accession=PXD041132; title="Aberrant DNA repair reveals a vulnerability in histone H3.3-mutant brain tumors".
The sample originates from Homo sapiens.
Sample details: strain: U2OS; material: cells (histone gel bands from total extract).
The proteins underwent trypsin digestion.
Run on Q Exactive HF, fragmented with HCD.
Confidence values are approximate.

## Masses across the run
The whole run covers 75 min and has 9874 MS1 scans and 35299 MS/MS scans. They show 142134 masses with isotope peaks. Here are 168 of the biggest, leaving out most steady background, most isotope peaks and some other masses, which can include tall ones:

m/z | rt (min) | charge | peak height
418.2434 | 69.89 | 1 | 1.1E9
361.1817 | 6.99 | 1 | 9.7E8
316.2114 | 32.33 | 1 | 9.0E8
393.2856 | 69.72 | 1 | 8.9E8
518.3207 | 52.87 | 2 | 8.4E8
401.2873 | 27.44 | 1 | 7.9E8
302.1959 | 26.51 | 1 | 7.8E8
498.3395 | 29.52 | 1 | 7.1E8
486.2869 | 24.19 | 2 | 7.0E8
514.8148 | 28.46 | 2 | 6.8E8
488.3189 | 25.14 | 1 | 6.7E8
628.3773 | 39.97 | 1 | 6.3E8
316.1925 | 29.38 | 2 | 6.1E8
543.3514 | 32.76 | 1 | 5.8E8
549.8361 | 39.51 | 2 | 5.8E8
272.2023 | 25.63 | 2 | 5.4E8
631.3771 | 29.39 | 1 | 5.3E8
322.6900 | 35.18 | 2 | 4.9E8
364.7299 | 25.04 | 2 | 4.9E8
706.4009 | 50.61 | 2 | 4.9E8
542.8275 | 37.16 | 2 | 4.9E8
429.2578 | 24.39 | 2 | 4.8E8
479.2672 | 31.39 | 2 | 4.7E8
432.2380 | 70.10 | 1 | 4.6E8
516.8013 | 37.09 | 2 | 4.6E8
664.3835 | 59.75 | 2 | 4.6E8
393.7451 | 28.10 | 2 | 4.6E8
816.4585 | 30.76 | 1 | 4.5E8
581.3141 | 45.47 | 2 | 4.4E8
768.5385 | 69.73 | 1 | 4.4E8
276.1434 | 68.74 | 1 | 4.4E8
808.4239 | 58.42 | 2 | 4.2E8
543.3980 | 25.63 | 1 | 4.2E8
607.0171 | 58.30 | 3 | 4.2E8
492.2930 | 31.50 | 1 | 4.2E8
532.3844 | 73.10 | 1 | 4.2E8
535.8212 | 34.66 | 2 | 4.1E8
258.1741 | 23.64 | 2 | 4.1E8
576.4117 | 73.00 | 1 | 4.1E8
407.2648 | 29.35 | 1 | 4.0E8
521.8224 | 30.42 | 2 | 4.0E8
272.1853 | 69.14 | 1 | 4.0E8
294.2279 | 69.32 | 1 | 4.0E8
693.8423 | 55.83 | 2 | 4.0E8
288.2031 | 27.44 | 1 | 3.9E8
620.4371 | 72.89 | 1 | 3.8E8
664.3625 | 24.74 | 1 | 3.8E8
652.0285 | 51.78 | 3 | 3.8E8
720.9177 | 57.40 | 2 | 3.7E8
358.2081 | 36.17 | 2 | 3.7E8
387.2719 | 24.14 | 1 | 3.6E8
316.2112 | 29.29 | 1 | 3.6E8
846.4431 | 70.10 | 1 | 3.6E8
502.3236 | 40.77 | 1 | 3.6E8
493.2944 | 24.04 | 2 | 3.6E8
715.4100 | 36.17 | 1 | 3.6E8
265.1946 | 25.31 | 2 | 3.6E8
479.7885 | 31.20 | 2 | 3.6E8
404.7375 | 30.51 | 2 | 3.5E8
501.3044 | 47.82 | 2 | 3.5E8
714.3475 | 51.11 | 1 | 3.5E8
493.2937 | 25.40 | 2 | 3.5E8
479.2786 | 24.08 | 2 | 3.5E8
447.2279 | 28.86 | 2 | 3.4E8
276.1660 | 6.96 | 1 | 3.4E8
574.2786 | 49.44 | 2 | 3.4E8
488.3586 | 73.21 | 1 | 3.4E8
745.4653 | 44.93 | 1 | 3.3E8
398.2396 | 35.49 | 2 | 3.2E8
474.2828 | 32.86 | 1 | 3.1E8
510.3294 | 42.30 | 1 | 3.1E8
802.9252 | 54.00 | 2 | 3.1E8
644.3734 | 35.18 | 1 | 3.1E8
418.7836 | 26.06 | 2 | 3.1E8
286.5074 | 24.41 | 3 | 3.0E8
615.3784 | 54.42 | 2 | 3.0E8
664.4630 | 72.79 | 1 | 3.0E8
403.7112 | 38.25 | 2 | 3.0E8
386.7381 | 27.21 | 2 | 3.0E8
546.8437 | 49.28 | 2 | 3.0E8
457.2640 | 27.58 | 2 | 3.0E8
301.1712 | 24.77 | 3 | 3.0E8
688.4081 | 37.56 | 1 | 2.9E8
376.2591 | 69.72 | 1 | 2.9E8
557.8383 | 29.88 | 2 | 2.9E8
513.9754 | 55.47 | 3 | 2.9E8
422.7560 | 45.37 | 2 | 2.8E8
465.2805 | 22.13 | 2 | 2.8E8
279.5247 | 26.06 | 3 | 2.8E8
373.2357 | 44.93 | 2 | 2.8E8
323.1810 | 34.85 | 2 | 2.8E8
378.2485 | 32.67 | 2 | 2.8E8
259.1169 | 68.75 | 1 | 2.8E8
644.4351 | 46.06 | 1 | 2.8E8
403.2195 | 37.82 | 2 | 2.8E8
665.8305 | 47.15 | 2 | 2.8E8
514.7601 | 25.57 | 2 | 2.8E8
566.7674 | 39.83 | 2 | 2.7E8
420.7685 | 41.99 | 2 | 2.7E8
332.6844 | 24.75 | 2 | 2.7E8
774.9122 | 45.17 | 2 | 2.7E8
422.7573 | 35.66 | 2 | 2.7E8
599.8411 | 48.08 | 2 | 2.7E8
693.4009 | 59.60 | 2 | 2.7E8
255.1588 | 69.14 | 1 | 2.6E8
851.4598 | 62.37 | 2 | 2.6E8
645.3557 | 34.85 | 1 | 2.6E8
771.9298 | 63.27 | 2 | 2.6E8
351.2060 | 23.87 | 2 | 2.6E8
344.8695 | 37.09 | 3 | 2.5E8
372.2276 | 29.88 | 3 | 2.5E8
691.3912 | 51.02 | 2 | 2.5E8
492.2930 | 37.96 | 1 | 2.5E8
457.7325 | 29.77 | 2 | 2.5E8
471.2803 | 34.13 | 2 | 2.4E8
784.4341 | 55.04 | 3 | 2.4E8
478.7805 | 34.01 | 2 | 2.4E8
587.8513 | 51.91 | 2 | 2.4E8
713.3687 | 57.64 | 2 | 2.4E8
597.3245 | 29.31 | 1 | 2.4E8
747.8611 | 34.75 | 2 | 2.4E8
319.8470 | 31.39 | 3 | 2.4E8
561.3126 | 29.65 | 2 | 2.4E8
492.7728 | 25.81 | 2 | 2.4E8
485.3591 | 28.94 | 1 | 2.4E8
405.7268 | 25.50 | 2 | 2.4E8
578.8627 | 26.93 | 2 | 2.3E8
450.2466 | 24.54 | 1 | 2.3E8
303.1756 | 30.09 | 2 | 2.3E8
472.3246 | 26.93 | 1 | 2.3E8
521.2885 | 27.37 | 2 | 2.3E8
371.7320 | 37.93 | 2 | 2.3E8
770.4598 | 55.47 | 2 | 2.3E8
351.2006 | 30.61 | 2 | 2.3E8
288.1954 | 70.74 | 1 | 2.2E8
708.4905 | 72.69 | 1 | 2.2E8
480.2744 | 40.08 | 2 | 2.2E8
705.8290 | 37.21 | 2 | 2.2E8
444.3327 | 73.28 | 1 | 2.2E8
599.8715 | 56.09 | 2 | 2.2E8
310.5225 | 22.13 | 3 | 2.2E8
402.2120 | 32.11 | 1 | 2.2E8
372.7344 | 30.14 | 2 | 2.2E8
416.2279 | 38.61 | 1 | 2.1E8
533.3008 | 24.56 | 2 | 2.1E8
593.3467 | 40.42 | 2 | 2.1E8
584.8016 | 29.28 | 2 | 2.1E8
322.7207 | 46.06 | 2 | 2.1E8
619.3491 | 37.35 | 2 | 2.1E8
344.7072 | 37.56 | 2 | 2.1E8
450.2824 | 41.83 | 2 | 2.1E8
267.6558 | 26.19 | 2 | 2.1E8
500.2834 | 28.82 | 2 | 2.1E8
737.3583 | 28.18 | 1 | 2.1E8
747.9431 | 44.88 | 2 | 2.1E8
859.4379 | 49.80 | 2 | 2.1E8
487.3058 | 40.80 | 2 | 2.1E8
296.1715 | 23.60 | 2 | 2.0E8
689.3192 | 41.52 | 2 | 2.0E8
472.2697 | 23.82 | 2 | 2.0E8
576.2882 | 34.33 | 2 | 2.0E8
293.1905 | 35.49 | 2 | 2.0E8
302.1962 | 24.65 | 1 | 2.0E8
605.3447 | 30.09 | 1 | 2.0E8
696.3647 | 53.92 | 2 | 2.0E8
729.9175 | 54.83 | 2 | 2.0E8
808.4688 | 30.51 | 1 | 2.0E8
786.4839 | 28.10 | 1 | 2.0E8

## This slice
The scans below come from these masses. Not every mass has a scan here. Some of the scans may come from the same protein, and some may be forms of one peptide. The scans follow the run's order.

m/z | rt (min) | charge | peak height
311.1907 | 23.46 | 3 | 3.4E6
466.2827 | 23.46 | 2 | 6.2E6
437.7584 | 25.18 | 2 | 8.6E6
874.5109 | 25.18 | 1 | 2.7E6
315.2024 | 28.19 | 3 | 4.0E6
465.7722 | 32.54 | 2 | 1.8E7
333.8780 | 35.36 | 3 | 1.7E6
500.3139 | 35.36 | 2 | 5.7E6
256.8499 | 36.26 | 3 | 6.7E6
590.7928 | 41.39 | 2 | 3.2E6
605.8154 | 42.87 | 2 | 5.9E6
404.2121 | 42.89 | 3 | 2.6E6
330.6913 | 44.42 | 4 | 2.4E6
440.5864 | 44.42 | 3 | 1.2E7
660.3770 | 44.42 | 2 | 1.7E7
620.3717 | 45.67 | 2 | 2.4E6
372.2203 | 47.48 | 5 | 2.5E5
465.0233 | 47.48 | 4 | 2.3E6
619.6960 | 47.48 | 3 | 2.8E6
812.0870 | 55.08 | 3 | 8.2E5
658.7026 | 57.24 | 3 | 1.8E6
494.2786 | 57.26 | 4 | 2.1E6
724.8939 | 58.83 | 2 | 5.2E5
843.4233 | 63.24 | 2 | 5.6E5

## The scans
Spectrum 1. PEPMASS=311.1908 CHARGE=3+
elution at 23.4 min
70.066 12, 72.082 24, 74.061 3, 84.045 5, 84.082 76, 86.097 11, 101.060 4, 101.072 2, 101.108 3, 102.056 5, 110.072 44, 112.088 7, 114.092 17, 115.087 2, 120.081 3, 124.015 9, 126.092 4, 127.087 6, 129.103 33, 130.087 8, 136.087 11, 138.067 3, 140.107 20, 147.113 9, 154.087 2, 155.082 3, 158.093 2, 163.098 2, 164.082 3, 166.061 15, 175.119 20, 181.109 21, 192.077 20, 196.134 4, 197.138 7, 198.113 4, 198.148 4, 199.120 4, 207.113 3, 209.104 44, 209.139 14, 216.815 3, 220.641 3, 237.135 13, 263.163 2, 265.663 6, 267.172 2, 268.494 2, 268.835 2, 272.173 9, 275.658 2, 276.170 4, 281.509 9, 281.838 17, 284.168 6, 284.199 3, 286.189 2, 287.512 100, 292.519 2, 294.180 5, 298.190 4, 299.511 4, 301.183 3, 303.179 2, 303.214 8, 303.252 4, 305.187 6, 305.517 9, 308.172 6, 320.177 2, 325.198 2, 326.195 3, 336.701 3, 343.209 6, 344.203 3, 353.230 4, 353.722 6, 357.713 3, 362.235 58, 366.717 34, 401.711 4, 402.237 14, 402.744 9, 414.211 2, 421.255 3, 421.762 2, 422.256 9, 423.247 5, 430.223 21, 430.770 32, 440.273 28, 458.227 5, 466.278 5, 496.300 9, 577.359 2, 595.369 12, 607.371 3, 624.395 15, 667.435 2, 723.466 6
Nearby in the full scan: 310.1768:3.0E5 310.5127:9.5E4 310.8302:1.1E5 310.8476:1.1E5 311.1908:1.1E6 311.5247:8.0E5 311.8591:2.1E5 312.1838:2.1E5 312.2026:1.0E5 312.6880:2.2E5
Fragment ions: immonium V (72.082), y1++ (74.061), immonium K-NH3 (84.082), immonium K (101.108), immonium H (110.072), immonium R-NH3 (112.088), y1-H2O+ (129.103), y1-NH3+ (130.087), y1+ (147.113), a2+ (181.109), b2+ (209.104), y3++ (220.641), y2-NH3+ (286.189), y6+++ (287.512), y2+ (303.214), p-H2O+++ (305.187), p-NH3+++ (305.517), b3+ (308.172), y5-NH3++ (353.722), y5++ (362.235), int. HVK(+56.03) (421.255), y6-NH3++ (422.256), y3-NH3+ (423.247), y3+ (440.273), int. VK(+56.03)HR (577.359), y4-NH3+ (607.371), y4+ (624.395), y5+ (723.466)
Ranked matches:
1. AHVK(+56.03)HRK: 90%
From: Large ribosomal subunit protein uL2 (RPL8, P62917)

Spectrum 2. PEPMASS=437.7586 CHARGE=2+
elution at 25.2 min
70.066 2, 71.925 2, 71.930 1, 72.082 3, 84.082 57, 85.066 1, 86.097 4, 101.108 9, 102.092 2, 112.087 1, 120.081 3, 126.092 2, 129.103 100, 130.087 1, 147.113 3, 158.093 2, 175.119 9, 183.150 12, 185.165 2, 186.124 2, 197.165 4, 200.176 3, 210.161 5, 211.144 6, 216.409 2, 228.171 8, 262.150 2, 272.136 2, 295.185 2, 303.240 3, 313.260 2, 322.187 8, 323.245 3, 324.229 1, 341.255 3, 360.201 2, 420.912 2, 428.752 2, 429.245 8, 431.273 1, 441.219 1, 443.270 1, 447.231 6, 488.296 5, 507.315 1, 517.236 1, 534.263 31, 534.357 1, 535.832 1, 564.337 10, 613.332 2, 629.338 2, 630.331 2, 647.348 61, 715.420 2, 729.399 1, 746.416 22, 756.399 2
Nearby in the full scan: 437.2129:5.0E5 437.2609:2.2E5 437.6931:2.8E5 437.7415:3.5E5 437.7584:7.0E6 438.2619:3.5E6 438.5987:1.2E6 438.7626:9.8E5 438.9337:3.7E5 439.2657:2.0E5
Fragment ions: immonium V (72.082), immonium K-NH3 (84.082), immonium L/I (86.097), a1+ (101.108), immonium R-NH3 (112.087), y1-NH3+ (158.093), y1+ (175.119), a2+ (200.176), b2-H2O+ (210.161), b2-NH3+ (211.144), b2+ (228.171), y2-NH3+ (272.136), a3+ (313.260), b3-H2O+ (323.245), b3-NH3+ (324.229), b3+ (341.255), y3+ (360.201), p-H2O++ (428.752), p-NH3++ (429.245), y4+ (447.231), y5-NH3+ (517.236), y5+ (534.263), y6-H2O+ (629.338), y6+ (647.348), y7+ (746.416)
Ranked matches:
1. KVISSANR: 99%
From: Large ribosomal subunit protein uL2 (RPL8, P62917)

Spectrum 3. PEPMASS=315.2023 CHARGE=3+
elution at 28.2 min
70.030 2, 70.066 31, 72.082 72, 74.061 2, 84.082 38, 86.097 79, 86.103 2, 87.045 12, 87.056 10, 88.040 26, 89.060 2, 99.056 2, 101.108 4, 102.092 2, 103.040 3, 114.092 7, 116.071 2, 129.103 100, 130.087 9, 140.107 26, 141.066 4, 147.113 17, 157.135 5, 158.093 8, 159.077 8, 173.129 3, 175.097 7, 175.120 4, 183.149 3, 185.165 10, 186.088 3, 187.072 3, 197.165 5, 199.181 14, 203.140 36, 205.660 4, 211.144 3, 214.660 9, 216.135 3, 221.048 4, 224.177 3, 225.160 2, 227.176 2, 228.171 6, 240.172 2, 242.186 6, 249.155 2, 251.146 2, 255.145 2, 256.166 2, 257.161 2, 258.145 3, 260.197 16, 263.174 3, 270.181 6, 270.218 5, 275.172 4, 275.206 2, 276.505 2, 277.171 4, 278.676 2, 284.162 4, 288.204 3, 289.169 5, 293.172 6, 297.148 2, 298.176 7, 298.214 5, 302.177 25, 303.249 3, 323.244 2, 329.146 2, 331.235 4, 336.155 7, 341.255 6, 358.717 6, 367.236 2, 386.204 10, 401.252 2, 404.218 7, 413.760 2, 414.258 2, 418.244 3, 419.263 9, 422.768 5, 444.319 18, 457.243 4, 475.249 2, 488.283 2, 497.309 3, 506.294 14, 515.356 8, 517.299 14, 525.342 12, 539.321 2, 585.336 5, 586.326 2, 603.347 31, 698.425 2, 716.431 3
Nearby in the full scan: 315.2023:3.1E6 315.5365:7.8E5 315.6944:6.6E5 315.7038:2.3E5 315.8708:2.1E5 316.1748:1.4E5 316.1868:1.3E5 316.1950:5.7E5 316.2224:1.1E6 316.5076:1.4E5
Fragment ions: immonium P (70.066), immonium V (72.082), y1++ (74.061), immonium K-NH3 (84.082), immonium L/I (86.097), immonium K (101.108), y1-H2O+ (129.103), y1-NH3+ (130.087), y1+ (147.113), b2-NH3+ (211.144), b2+ (228.171), b5++ (263.174), y2+ (275.206), y6-H2O++ (293.172), int. LPS (298.176), y6++ (302.177), b3-H2O+ (323.244), int. PSGS (329.146), b3+ (341.255), y7++ (358.717), y4-H2O+ (401.252), y8-H2O++ (413.760), y8-NH3++ (414.258), y4+ (419.263), y8++ (422.768), int. PSGSK (457.243), y5-H2O+ (488.283), y5+ (506.294), b5+ (525.342), y6-H2O+ (585.336), y6-NH3+ (586.326), y6+ (603.347), y7-H2O+ (698.425), y7+ (716.431)
Ranked matches:
1. VKLPSGSKK: 99%
From: Large ribosomal subunit protein uL2 (RPL8, P62917)

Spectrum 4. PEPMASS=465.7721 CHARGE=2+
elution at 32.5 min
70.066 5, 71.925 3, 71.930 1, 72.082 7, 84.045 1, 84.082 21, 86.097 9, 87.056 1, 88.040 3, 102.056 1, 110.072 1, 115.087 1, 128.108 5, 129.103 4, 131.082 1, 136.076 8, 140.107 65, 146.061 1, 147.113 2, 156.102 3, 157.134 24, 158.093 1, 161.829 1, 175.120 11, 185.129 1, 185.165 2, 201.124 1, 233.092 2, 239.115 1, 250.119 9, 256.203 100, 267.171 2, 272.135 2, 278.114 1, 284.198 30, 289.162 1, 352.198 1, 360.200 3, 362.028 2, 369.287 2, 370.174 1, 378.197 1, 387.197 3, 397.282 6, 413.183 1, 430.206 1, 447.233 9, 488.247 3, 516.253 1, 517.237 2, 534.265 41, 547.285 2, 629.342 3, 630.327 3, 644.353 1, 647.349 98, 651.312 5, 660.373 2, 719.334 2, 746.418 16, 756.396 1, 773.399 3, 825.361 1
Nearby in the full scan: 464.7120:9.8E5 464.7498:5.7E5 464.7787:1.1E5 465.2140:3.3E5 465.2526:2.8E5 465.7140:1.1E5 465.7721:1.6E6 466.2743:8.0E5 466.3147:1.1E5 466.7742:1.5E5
Relative to scan 2, the neutral mass is about 56.03 Da heavier. The peaks in common include that scan's y1+, y3+, y4+, y5+, y6+ and y7+. Shifted by that mass: scan 2's b2+ to 284.198, b3+ to 397.282.
Fragment ions: immonium V (72.082), immonium L/I (86.097), immonium N (87.056), a1+ (157.134), y1-NH3+ (158.093), y1+ (175.120), int. IS (201.124), a2+ (256.203), b2-NH3+ (267.171), y2-NH3+ (272.135), b2+ (284.198), y2+ (289.162), y3+ (360.200), a3+ (369.287), b3+ (397.282), y4-NH3+ (430.206), y4+ (447.233), y5-H2O+ (516.253), y5-NH3+ (517.237), y5+ (534.265), y6-H2O+ (629.342), y6-NH3+ (630.327), y6+ (647.349), y7+ (746.418)
Ranked matches:
1. K(+56.03)VISSANR: 80%
2. (+56.03)-KVISSANR: 10%
From: Large ribosomal subunit protein uL2 (RPL8, P62917)

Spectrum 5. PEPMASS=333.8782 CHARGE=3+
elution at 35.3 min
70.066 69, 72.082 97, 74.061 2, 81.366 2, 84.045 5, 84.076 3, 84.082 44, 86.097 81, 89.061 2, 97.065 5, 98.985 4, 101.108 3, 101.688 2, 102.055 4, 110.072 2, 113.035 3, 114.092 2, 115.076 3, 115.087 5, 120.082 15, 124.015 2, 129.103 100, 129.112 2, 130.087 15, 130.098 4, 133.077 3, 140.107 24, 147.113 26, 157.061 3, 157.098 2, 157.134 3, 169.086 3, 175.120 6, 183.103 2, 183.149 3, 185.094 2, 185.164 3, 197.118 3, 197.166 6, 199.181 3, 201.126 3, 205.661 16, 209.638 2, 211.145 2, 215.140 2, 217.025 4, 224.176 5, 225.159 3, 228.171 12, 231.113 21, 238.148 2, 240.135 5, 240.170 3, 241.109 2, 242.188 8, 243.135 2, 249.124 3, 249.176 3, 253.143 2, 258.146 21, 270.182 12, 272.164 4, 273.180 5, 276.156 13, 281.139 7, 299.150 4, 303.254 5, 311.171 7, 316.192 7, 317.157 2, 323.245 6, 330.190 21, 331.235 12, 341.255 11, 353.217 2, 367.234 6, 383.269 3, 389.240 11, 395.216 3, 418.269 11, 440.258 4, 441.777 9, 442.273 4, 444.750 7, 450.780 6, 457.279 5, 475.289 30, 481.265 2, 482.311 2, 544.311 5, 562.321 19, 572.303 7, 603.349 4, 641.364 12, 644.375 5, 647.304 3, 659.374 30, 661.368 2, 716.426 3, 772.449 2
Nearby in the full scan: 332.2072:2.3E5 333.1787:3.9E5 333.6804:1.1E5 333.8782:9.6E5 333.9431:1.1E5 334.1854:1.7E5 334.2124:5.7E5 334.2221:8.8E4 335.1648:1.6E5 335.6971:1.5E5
Compared with scan 3, the neutral mass is about 56.03 Da heavier. Shared peaks include that scan's b2+, b3+, y1+ and y1++. Moved by the same mass, divided by the ion's charge: scan 3's y2+ to 331.235, y4+ to 475.289, y5+ to 562.321, y6+ to 659.374, y6++ to 330.190.
Fragment ions: immonium P (70.066), immonium V (72.082), y1++ (74.061), immonium K-NH3 (84.082), immonium L/I (86.097), immonium K (101.108), y1-H2O+ (129.103), y1-NH3+ (130.087), y1+ (147.113), int. PS-CO (157.098), int. PS (185.094), y3-NH3++ (201.126), y3++ (209.638), b2-NH3+ (211.145), b2+ (228.171), y4++ (238.148), int. KL (242.188), b3-H2O+ (323.245), y6++ (330.190), y2+ (331.235), b3+ (341.255), y3+ (418.269), y8-H2O++ (441.777), y8++ (450.780), y4-H2O+ (457.279), y4+ (475.289), y5-H2O+ (544.311), y5+ (562.321), y6-H2O+ (641.364), y6+ (659.374)
Ranked matches:
1. VKLPSGSK(+56.03)K: 90%
From: Large ribosomal subunit protein uL2 (RPL8, P62917)

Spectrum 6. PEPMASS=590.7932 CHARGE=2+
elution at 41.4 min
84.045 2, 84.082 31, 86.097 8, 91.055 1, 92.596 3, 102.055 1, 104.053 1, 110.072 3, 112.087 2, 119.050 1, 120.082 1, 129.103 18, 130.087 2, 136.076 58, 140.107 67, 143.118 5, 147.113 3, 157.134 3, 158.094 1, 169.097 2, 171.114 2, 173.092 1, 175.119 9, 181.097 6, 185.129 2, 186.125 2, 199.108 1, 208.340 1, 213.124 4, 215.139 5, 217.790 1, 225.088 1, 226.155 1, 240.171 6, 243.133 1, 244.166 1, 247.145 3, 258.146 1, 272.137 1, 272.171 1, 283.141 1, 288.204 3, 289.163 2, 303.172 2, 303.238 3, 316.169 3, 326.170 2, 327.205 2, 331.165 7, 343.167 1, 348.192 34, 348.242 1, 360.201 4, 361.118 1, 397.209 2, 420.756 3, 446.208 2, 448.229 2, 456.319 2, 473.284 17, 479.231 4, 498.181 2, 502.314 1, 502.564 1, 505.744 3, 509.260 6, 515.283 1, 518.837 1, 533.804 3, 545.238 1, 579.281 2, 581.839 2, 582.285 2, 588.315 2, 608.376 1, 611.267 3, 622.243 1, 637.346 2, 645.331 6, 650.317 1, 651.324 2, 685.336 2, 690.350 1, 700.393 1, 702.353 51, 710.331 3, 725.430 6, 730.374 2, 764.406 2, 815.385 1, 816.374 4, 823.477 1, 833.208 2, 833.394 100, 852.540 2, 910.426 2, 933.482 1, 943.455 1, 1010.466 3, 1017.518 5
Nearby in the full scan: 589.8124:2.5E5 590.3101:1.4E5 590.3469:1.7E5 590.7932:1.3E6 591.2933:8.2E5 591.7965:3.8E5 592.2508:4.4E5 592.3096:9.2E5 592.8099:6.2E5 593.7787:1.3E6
Fragment ions: immonium E-H2O (84.045), immonium K-NH3 (84.082), immonium L/I (86.097), immonium E (102.055), immonium M (104.053), immonium R-NH3 (112.087), y1-H2O+ (129.103), y1-NH3+ (130.087), y1+ (147.113), a2+ (157.134), b2+ (185.129), b3+ (316.169), y3-NH3+ (331.165), b6-NH3++ (343.167), y3+ (348.192), y4+ (479.231), p-NH3++ (582.285), b6-NH3+ (685.336), b6+ (702.353), b7-H2O+ (815.385), b7-NH3+ (816.374), b7+ (833.394)
Ranked matches:
1. LAMTREMNSK: 65%
From: Protein kinase C and casein kinase substrate in neurons protein 1 (PACSIN1, Q9BY11), if the peptide is right

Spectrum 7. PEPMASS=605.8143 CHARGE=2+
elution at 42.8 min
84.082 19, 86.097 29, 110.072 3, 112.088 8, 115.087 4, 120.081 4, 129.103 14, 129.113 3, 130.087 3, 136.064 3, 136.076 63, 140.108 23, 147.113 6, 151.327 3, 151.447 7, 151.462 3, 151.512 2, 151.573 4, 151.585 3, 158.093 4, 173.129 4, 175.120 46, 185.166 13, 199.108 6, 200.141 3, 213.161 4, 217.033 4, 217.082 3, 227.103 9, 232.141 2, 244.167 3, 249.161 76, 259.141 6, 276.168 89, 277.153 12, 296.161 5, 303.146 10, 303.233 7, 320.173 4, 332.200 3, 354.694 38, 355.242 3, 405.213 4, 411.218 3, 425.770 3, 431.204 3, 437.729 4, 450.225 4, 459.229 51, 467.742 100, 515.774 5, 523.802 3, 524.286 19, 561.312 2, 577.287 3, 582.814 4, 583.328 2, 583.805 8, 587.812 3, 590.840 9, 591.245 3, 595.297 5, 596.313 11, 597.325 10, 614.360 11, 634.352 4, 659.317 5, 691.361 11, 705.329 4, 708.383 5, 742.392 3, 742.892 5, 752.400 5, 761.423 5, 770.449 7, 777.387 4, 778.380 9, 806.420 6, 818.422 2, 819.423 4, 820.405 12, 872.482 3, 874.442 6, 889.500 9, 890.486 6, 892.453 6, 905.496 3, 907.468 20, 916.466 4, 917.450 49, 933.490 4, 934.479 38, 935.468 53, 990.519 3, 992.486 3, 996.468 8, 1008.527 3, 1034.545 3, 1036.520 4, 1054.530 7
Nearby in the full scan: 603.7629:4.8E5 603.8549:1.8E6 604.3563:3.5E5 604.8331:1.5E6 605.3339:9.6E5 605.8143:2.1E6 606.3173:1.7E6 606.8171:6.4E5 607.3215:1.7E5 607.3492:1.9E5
Fragment ions: immonium L/I (86.097), immonium R-NH3 (112.088), immonium F (120.081), immonium R (129.113), immonium Y (136.076), y1-NH3+ (158.093), y1+ (175.120), int. PE-CO (199.108), int. PE (227.103), a2+ (249.161), b2-H2O+ (259.141), y2+ (276.168), b2+ (277.153), y5++ (354.694), y3+ (405.213), b7-H2O++ (459.229), y7++ (467.742), y8-NH3++ (515.774), y8++ (524.286), y4+ (561.312), int. PEFRE (659.317), y5-NH3+ (691.361), y5+ (708.383), b6+ (806.420), y6-H2O+ (819.423), y6-NH3+ (820.405), a7+ (907.468), y7-H2O+ (916.466), b7-H2O+ (917.450), y7+ (934.479), b7+ (935.468), b8+ (1036.520)
Ranked matches:
1. YLPEFRETR: 99%
From: Uroporphyrinogen decarboxylase (UROD, P06132)

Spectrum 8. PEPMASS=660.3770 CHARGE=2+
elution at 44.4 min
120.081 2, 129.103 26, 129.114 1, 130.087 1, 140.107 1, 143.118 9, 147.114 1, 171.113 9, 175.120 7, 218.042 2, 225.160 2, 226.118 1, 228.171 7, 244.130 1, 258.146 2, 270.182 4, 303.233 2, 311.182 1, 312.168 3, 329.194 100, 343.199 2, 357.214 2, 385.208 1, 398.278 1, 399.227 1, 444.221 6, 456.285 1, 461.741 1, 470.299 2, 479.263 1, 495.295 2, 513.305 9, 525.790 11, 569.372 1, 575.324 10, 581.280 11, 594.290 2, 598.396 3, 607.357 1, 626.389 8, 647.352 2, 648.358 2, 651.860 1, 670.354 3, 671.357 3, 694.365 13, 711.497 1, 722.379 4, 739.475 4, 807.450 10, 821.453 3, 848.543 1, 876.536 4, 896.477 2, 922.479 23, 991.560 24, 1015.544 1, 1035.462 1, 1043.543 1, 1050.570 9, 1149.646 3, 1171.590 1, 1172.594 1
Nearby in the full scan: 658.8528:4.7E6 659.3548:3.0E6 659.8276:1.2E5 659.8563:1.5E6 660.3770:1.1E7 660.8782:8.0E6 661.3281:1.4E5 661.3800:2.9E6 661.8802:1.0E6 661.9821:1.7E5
Fragment ions: immonium R (129.114), a2+ (143.118), b2+ (171.113), y1+ (175.120), int. VK (228.171), int. KD (244.130), b3+ (270.182), y3-H2O+ (311.182), y3-NH3+ (312.168), y3+ (329.194), int. VKD (343.199), int. KDI (357.214), b4+ (398.278), y4+ (444.221), int. IVKD (456.285), y8++ (461.741), int. KDII (470.299), int. DIIH (479.263), b5-H2O+ (495.295), b5+ (513.305), y9++ (525.790), y10++ (575.324), y5+ (581.280), a6+ (598.396), b6+ (626.389), p-NH3++ (651.860), y6+ (694.365), b7+ (739.475), y7+ (807.450), a8+ (848.543), b8+ (876.536), y8+ (922.479), b9+ (991.560), y9+ (1050.570), y10+ (1149.646)
Ranked matches:
1. GIVKDIIHDPGR: 99%
From: Large ribosomal subunit protein uL2 (RPL8, P62917)

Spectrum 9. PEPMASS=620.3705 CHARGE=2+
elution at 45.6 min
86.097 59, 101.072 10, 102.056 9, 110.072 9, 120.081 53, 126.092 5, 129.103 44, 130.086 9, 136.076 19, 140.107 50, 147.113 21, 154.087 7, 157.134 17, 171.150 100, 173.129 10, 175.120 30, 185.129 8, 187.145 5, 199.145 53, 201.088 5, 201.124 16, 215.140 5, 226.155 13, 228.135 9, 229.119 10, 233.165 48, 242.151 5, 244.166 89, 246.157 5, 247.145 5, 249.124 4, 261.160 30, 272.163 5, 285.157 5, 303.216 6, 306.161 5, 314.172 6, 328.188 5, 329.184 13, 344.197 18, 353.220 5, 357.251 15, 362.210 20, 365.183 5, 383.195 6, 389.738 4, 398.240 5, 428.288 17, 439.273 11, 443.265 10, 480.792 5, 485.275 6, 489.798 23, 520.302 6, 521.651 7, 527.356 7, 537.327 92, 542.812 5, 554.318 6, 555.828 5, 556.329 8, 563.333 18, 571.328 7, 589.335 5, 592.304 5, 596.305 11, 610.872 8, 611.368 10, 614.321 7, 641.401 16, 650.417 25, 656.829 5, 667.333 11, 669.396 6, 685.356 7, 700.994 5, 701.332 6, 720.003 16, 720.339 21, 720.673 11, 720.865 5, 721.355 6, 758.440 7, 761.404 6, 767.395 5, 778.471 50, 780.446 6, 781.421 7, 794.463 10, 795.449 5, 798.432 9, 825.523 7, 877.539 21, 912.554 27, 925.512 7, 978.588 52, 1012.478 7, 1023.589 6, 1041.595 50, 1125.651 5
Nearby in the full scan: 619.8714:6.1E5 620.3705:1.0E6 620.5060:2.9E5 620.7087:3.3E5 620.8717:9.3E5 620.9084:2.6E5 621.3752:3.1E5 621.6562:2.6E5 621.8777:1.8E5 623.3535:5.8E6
Fragment ions: immonium L/I (86.097), immonium E (102.056), y1-H2O+ (129.103), y1-NH3+ (130.086), y1+ (147.113), a2+ (171.150), b2+ (199.145), y2-H2O+ (226.155), y2+ (244.166), int. NVA (285.157), b3+ (328.188), y3+ (357.251), int. K(+56.03)NV (398.240), y4+ (428.288), int. SK(+56.03)NV (485.275), y5+ (527.356), p-H2O++ (611.368), y6+ (641.401), y7+ (825.523), y8+ (912.554), y9-H2O+ (1023.589), y9+ (1041.595)
Ranked matches:
1. VVESK(+56.03)NVALPK: 90%
From: Prostaglandin reductase 1 (PTGR1, Q14914)
Likely co-fragmented peptide: LFTVQIPHKR (2+), giving y1+ (175.120), b2+ (261.160), y2+ (303.216), b3+ (362.210), y4+ (537.327), b5+ (589.335), y6+ (778.471), y7+ (877.539), y8+ (978.588), y9+ (1125.651)

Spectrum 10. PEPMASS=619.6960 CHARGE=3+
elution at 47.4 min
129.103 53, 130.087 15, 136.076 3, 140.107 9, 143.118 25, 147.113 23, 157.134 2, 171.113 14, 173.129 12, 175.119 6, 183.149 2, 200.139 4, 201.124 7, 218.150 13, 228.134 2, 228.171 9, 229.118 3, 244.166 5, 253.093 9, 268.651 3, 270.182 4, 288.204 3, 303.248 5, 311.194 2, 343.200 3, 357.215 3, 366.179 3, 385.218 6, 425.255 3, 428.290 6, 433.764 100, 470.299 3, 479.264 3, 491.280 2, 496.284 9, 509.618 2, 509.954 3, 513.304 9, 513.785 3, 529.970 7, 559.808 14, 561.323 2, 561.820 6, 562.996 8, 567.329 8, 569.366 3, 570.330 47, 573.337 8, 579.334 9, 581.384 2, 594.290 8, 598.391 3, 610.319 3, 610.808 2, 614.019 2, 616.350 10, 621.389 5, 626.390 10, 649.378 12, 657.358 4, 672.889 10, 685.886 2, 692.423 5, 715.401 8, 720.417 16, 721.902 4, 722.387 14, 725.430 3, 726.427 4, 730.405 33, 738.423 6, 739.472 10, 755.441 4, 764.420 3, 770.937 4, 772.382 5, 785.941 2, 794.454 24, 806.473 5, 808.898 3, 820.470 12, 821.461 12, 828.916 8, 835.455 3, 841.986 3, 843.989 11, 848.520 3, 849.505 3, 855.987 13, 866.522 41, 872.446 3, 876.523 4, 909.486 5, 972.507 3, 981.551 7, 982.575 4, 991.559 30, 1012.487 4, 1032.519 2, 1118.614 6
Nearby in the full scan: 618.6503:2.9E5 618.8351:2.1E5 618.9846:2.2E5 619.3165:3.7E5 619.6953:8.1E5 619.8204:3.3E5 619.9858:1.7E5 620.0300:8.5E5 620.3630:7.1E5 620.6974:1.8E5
Relative to scan 8, the neutral mass is about 537.33 Da heavier. The peaks in common include scan 8's b2+, b3+, b5+, b6+, b7+, b8+ and b9+. Shifted by that mass, divided by the ion's charge: scan 8's y3+ to 866.522 (y9+ here), y4+ to 981.551 (y10+ here), y5+ to 1118.614 (y11+ here), y8++ to 730.405 (y14++ here), y9++ to 794.454 (y15++ here).
Fragment ions: y1-H2O+ (129.103), y1-NH3+ (130.087), a2+ (143.118), y1+ (147.113), b2+ (171.113), y2-H2O+ (200.139), y2-NH3+ (201.124), y2+ (218.150), int. VK (228.171), int. DI (229.118), int. HD (253.093), b3+ (270.182), int. VKD (343.200), int. KDI (357.215), int. IHD (366.179), y9-NH3++ (425.255), y4+ (428.290), y9++ (433.764), int. KDII (470.299), int. DIIH (479.264), y10++ (491.280), b9++ (496.284), b5+ (513.304), y15+++ (529.970), y11++ (559.808), y16+++ (562.996), a6+ (598.391), p-NH3+++ (614.019), y12++ (616.350), b6+ (626.390), y13++ (672.889), b14++ (715.401), y14++ (730.405), b7+ (739.472), y15-NH3++ (785.941), y15++ (794.454), b16++ (820.470), y16++ (843.989), b17++ (855.987), y9+ (866.522), b8+ (876.523), y10+ (981.551), b9+ (991.559), y11+ (1118.614)
Ranked matches:
1. GIVKDIIHDPGRGAPLAK: 99%
From: Large ribosomal subunit protein uL2 (RPL8, P62917)

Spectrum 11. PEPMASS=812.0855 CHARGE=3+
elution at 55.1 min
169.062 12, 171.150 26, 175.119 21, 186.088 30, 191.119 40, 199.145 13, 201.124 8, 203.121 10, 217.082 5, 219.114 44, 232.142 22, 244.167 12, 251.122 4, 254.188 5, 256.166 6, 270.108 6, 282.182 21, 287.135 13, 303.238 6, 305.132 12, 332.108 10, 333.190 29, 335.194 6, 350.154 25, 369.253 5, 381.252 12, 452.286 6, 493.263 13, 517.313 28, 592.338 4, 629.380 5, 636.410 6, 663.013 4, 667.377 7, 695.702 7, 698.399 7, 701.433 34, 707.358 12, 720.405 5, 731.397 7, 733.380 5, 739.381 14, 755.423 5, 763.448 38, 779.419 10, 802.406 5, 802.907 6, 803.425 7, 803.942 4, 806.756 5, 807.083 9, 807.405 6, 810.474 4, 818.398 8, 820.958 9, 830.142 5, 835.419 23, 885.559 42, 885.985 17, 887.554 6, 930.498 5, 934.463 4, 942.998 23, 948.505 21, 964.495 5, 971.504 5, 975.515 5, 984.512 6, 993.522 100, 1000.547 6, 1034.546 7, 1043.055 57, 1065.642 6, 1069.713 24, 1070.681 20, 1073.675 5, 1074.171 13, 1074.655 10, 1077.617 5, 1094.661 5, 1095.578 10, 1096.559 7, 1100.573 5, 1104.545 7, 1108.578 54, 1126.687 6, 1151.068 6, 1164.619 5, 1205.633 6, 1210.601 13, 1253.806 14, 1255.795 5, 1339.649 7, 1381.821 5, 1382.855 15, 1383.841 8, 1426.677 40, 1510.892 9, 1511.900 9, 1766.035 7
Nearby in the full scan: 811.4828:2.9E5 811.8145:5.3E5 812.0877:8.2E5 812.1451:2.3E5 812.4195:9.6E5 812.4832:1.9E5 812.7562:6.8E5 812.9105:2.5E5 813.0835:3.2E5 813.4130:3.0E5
Fragment ions: y1+ (175.119), a2+ (191.119), b2+ (219.114), b3+ (350.154), y5+ (629.380), y17+++ (695.702), y11-NH3++ (698.399), y18+++ (739.381), y12++ (763.448), y13++ (820.958), y15++ (942.998), y16-H2O++ (984.512), y16++ (993.522), y8+ (1000.547), y17-NH3++ (1034.546), y17++ (1043.055), y18++ (1108.578)
Ranked matches:
1. AFMVTDEDIRKQEELVQQVR: 90%
From: Methyl-CpG-binding domain protein 3 (MBD3, O95983)

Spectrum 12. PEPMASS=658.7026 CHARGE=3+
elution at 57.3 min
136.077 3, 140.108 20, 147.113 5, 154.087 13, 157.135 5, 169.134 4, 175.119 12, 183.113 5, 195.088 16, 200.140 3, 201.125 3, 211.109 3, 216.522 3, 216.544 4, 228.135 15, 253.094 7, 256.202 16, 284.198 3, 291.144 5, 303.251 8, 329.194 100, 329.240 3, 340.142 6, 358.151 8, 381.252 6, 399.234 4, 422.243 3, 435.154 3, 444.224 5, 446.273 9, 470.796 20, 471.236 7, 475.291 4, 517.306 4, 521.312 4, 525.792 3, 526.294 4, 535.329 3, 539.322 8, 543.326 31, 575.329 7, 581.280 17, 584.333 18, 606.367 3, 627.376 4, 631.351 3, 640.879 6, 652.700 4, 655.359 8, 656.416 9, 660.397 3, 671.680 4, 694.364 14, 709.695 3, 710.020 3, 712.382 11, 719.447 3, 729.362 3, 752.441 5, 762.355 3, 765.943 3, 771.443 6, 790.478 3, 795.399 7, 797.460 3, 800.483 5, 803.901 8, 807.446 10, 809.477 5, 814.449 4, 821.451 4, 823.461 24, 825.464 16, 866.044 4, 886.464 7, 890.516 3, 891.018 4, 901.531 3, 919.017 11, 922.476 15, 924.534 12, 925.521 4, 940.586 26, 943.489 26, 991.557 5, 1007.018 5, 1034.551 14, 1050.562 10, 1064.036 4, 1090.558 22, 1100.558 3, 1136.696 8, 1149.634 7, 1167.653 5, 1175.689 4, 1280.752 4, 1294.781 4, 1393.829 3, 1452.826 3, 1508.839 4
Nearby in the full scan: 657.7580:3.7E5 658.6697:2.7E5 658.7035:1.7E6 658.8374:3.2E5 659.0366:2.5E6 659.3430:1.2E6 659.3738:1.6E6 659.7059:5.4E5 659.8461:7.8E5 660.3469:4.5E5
Compared with scan 8, the neutral mass is about 654.35 Da heavier. The peaks in common include that scan's y5+, y6+, y7+, y8+, y9+, y9++, y10+ and y10++. Moved by the same mass: scan 8's b2+ to 825.464 (b7+ here), b3+ to 924.534 (b8+ here), b5+ to 1167.653 (b10+ here), b6+ to 1280.752 (b11+ here), b7+ to 1393.829 (b12+ here).
Fragment ions: immonium Y (136.077), y1+ (175.119), b2+ (195.088), int. HD (253.094), y5++ (291.144), y3+ (329.194), b3-H2O+ (340.142), b3+ (358.151), y4+ (444.224), b4+ (471.236), y9++ (525.792), y9++ isotope (526.294), y10++ (575.329), y5+ (581.280), b10++ (584.333), b11++ (640.879), p-H2O+++ (652.700), b5+ (655.359), y6+ (694.364), b6+ (712.382), y13++ (752.441), b13++ (765.943), y7+ (807.446), b14-H2O++ (814.449), b14++ (823.461), b7+ (825.464), y15++ (890.516), y15++ isotope (891.018), y16++ (919.017), y8+ (922.476), b8+ (924.534), y9+ (1050.562), y10+ (1149.634), b10+ (1167.653), b11+ (1280.752), b12+ (1393.829)
Ranked matches:
1. HGYIK(+56.03)GIVKDIIHDPGR: 90%
From: Large ribosomal subunit protein uL2 (RPL8, P62917)

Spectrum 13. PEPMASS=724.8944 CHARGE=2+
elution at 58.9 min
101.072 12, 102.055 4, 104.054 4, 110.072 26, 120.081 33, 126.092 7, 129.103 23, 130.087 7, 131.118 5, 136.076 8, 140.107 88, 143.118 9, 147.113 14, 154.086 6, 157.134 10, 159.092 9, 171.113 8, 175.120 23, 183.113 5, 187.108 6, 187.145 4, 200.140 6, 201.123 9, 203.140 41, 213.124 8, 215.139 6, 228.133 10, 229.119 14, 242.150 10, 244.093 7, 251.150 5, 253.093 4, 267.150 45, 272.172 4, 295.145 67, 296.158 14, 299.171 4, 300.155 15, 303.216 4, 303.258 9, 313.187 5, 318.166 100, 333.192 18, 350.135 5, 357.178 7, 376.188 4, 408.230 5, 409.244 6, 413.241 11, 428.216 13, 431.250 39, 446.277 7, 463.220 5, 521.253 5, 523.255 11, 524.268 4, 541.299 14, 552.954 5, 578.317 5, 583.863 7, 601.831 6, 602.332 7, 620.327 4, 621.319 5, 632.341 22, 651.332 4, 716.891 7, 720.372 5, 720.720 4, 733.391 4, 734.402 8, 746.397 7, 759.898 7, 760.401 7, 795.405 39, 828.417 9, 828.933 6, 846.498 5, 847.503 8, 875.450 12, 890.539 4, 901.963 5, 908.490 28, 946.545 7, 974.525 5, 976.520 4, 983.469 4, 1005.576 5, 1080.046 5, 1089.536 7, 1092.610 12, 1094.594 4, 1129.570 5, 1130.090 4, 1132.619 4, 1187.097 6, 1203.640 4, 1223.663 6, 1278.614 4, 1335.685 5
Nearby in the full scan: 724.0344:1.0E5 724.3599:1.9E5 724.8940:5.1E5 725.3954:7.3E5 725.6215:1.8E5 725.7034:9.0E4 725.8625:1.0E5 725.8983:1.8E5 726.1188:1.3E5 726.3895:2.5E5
Fragment ions: immonium Q (101.072), immonium E (102.055), y1-H2O+ (129.103), y1-NH3+ (130.087), immonium Y (136.076), y1+ (147.113), immonium W (159.092), a2+ (201.123), b2+ (229.119), y2+ (333.192), b3+ (357.178), y3+ (446.277), b4-NH3+ (524.268), b4+ (541.299), y9-H2O++ (601.831), y9-H2O++ isotope (602.332), y5+ (632.341), y6+ (795.405), y7+ (908.490), y8+ (1092.610), y9-NH3+ (1203.640), y10+ (1335.685)
Ranked matches:
1. IDQK(+56.03)IYGELWK: 90%
From: Protein MEMO1 (MEMO1, Q9Y316)

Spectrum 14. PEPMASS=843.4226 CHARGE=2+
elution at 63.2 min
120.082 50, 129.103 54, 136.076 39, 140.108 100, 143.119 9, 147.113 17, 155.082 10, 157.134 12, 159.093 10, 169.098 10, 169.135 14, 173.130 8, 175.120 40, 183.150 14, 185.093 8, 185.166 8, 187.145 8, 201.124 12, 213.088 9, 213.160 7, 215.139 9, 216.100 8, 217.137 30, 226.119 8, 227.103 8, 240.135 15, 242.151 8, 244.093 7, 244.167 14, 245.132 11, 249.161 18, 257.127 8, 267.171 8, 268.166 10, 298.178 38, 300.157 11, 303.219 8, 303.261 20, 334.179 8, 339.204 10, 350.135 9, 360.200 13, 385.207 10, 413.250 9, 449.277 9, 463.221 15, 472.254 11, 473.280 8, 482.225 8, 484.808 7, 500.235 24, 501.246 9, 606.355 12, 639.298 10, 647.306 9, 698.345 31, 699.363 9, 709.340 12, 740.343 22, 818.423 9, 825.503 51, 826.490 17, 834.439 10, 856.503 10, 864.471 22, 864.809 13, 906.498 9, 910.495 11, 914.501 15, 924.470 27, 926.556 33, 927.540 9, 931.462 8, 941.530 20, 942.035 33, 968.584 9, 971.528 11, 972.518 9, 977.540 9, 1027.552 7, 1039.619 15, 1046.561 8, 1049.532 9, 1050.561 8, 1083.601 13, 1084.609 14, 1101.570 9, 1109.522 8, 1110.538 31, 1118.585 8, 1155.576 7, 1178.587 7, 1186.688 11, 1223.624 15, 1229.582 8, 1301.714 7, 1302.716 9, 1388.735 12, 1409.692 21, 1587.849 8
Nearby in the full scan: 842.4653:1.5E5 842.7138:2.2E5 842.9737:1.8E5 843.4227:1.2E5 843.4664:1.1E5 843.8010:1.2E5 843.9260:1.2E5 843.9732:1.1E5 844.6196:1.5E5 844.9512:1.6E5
Fragment ions: immonium F (120.082), immonium Y (136.076), immonium W (159.093), y1+ (175.120), a2+ (249.161), int. GEL (300.157), b3+ (334.179), int. YGE (350.135), b4+ (463.221), y5+ (639.298), y6+ (740.343), y7+ (924.470), y8+ (1110.538), y9+ (1223.624), y11+ (1409.692)
Ranked matches:
1. IYGELWK(+56.03)TGMFER: 90%
From: Protein MEMO1 (MEMO1, Q9Y316)

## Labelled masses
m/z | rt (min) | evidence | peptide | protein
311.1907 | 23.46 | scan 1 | AHVK(+56.03)HRK | RPL8
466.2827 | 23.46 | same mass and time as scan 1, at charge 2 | AHVK(+56.03)HRK | RPL8
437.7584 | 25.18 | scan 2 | KVISSANR | RPL8
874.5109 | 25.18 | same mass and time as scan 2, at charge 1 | KVISSANR | RPL8
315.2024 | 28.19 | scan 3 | VKLPSGSKK | RPL8
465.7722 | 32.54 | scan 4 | K(+56.03)VISSANR (site uncertain) | RPL8
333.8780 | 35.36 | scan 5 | VKLPSGSK(+56.03)K | RPL8
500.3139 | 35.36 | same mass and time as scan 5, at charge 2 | VKLPSGSK(+56.03)K | RPL8
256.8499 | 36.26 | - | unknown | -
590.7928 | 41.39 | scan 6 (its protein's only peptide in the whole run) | LAMTREMNSK (uncertain) | PACSIN1, if the peptide is right (rests on one peptide)
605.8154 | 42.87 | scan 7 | YLPEFRETR | UROD
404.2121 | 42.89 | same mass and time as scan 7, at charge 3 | YLPEFRETR | UROD
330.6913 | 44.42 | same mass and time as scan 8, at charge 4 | GIVKDIIHDPGR | RPL8
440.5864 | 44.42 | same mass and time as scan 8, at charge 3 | GIVKDIIHDPGR | RPL8
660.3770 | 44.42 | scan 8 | GIVKDIIHDPGR | RPL8
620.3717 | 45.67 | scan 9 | VVESK(+56.03)NVALPK | PTGR1
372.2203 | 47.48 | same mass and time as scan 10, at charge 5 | GIVKDIIHDPGRGAPLAK | RPL8
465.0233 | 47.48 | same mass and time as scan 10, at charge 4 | GIVKDIIHDPGRGAPLAK | RPL8
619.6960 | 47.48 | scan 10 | GIVKDIIHDPGRGAPLAK | RPL8
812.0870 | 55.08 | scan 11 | AFMVTDEDIRKQEELVQQVR | MBD3
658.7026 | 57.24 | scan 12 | HGYIK(+56.03)GIVKDIIHDPGR | RPL8
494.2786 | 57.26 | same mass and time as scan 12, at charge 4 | HGYIK(+56.03)GIVKDIIHDPGR | RPL8
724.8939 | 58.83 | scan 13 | IDQK(+56.03)IYGELWK | MEMO1
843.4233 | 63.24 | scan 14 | IYGELWK(+56.03)TGMFER | MEMO1

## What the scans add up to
- Scans 1, 2, 3, 4, 5, 8, 10 and 12: 6 peptides of Large ribosomal subunit protein uL2 (RPL8, P62917). These scans cover residues 18-24, 38-60 and 148-163 of its 257 residues.
- Scans 13 and 14: 2 peptides of Protein MEMO1 (MEMO1, Q9Y316). These scans cover residues 105-121 of its 297 residues.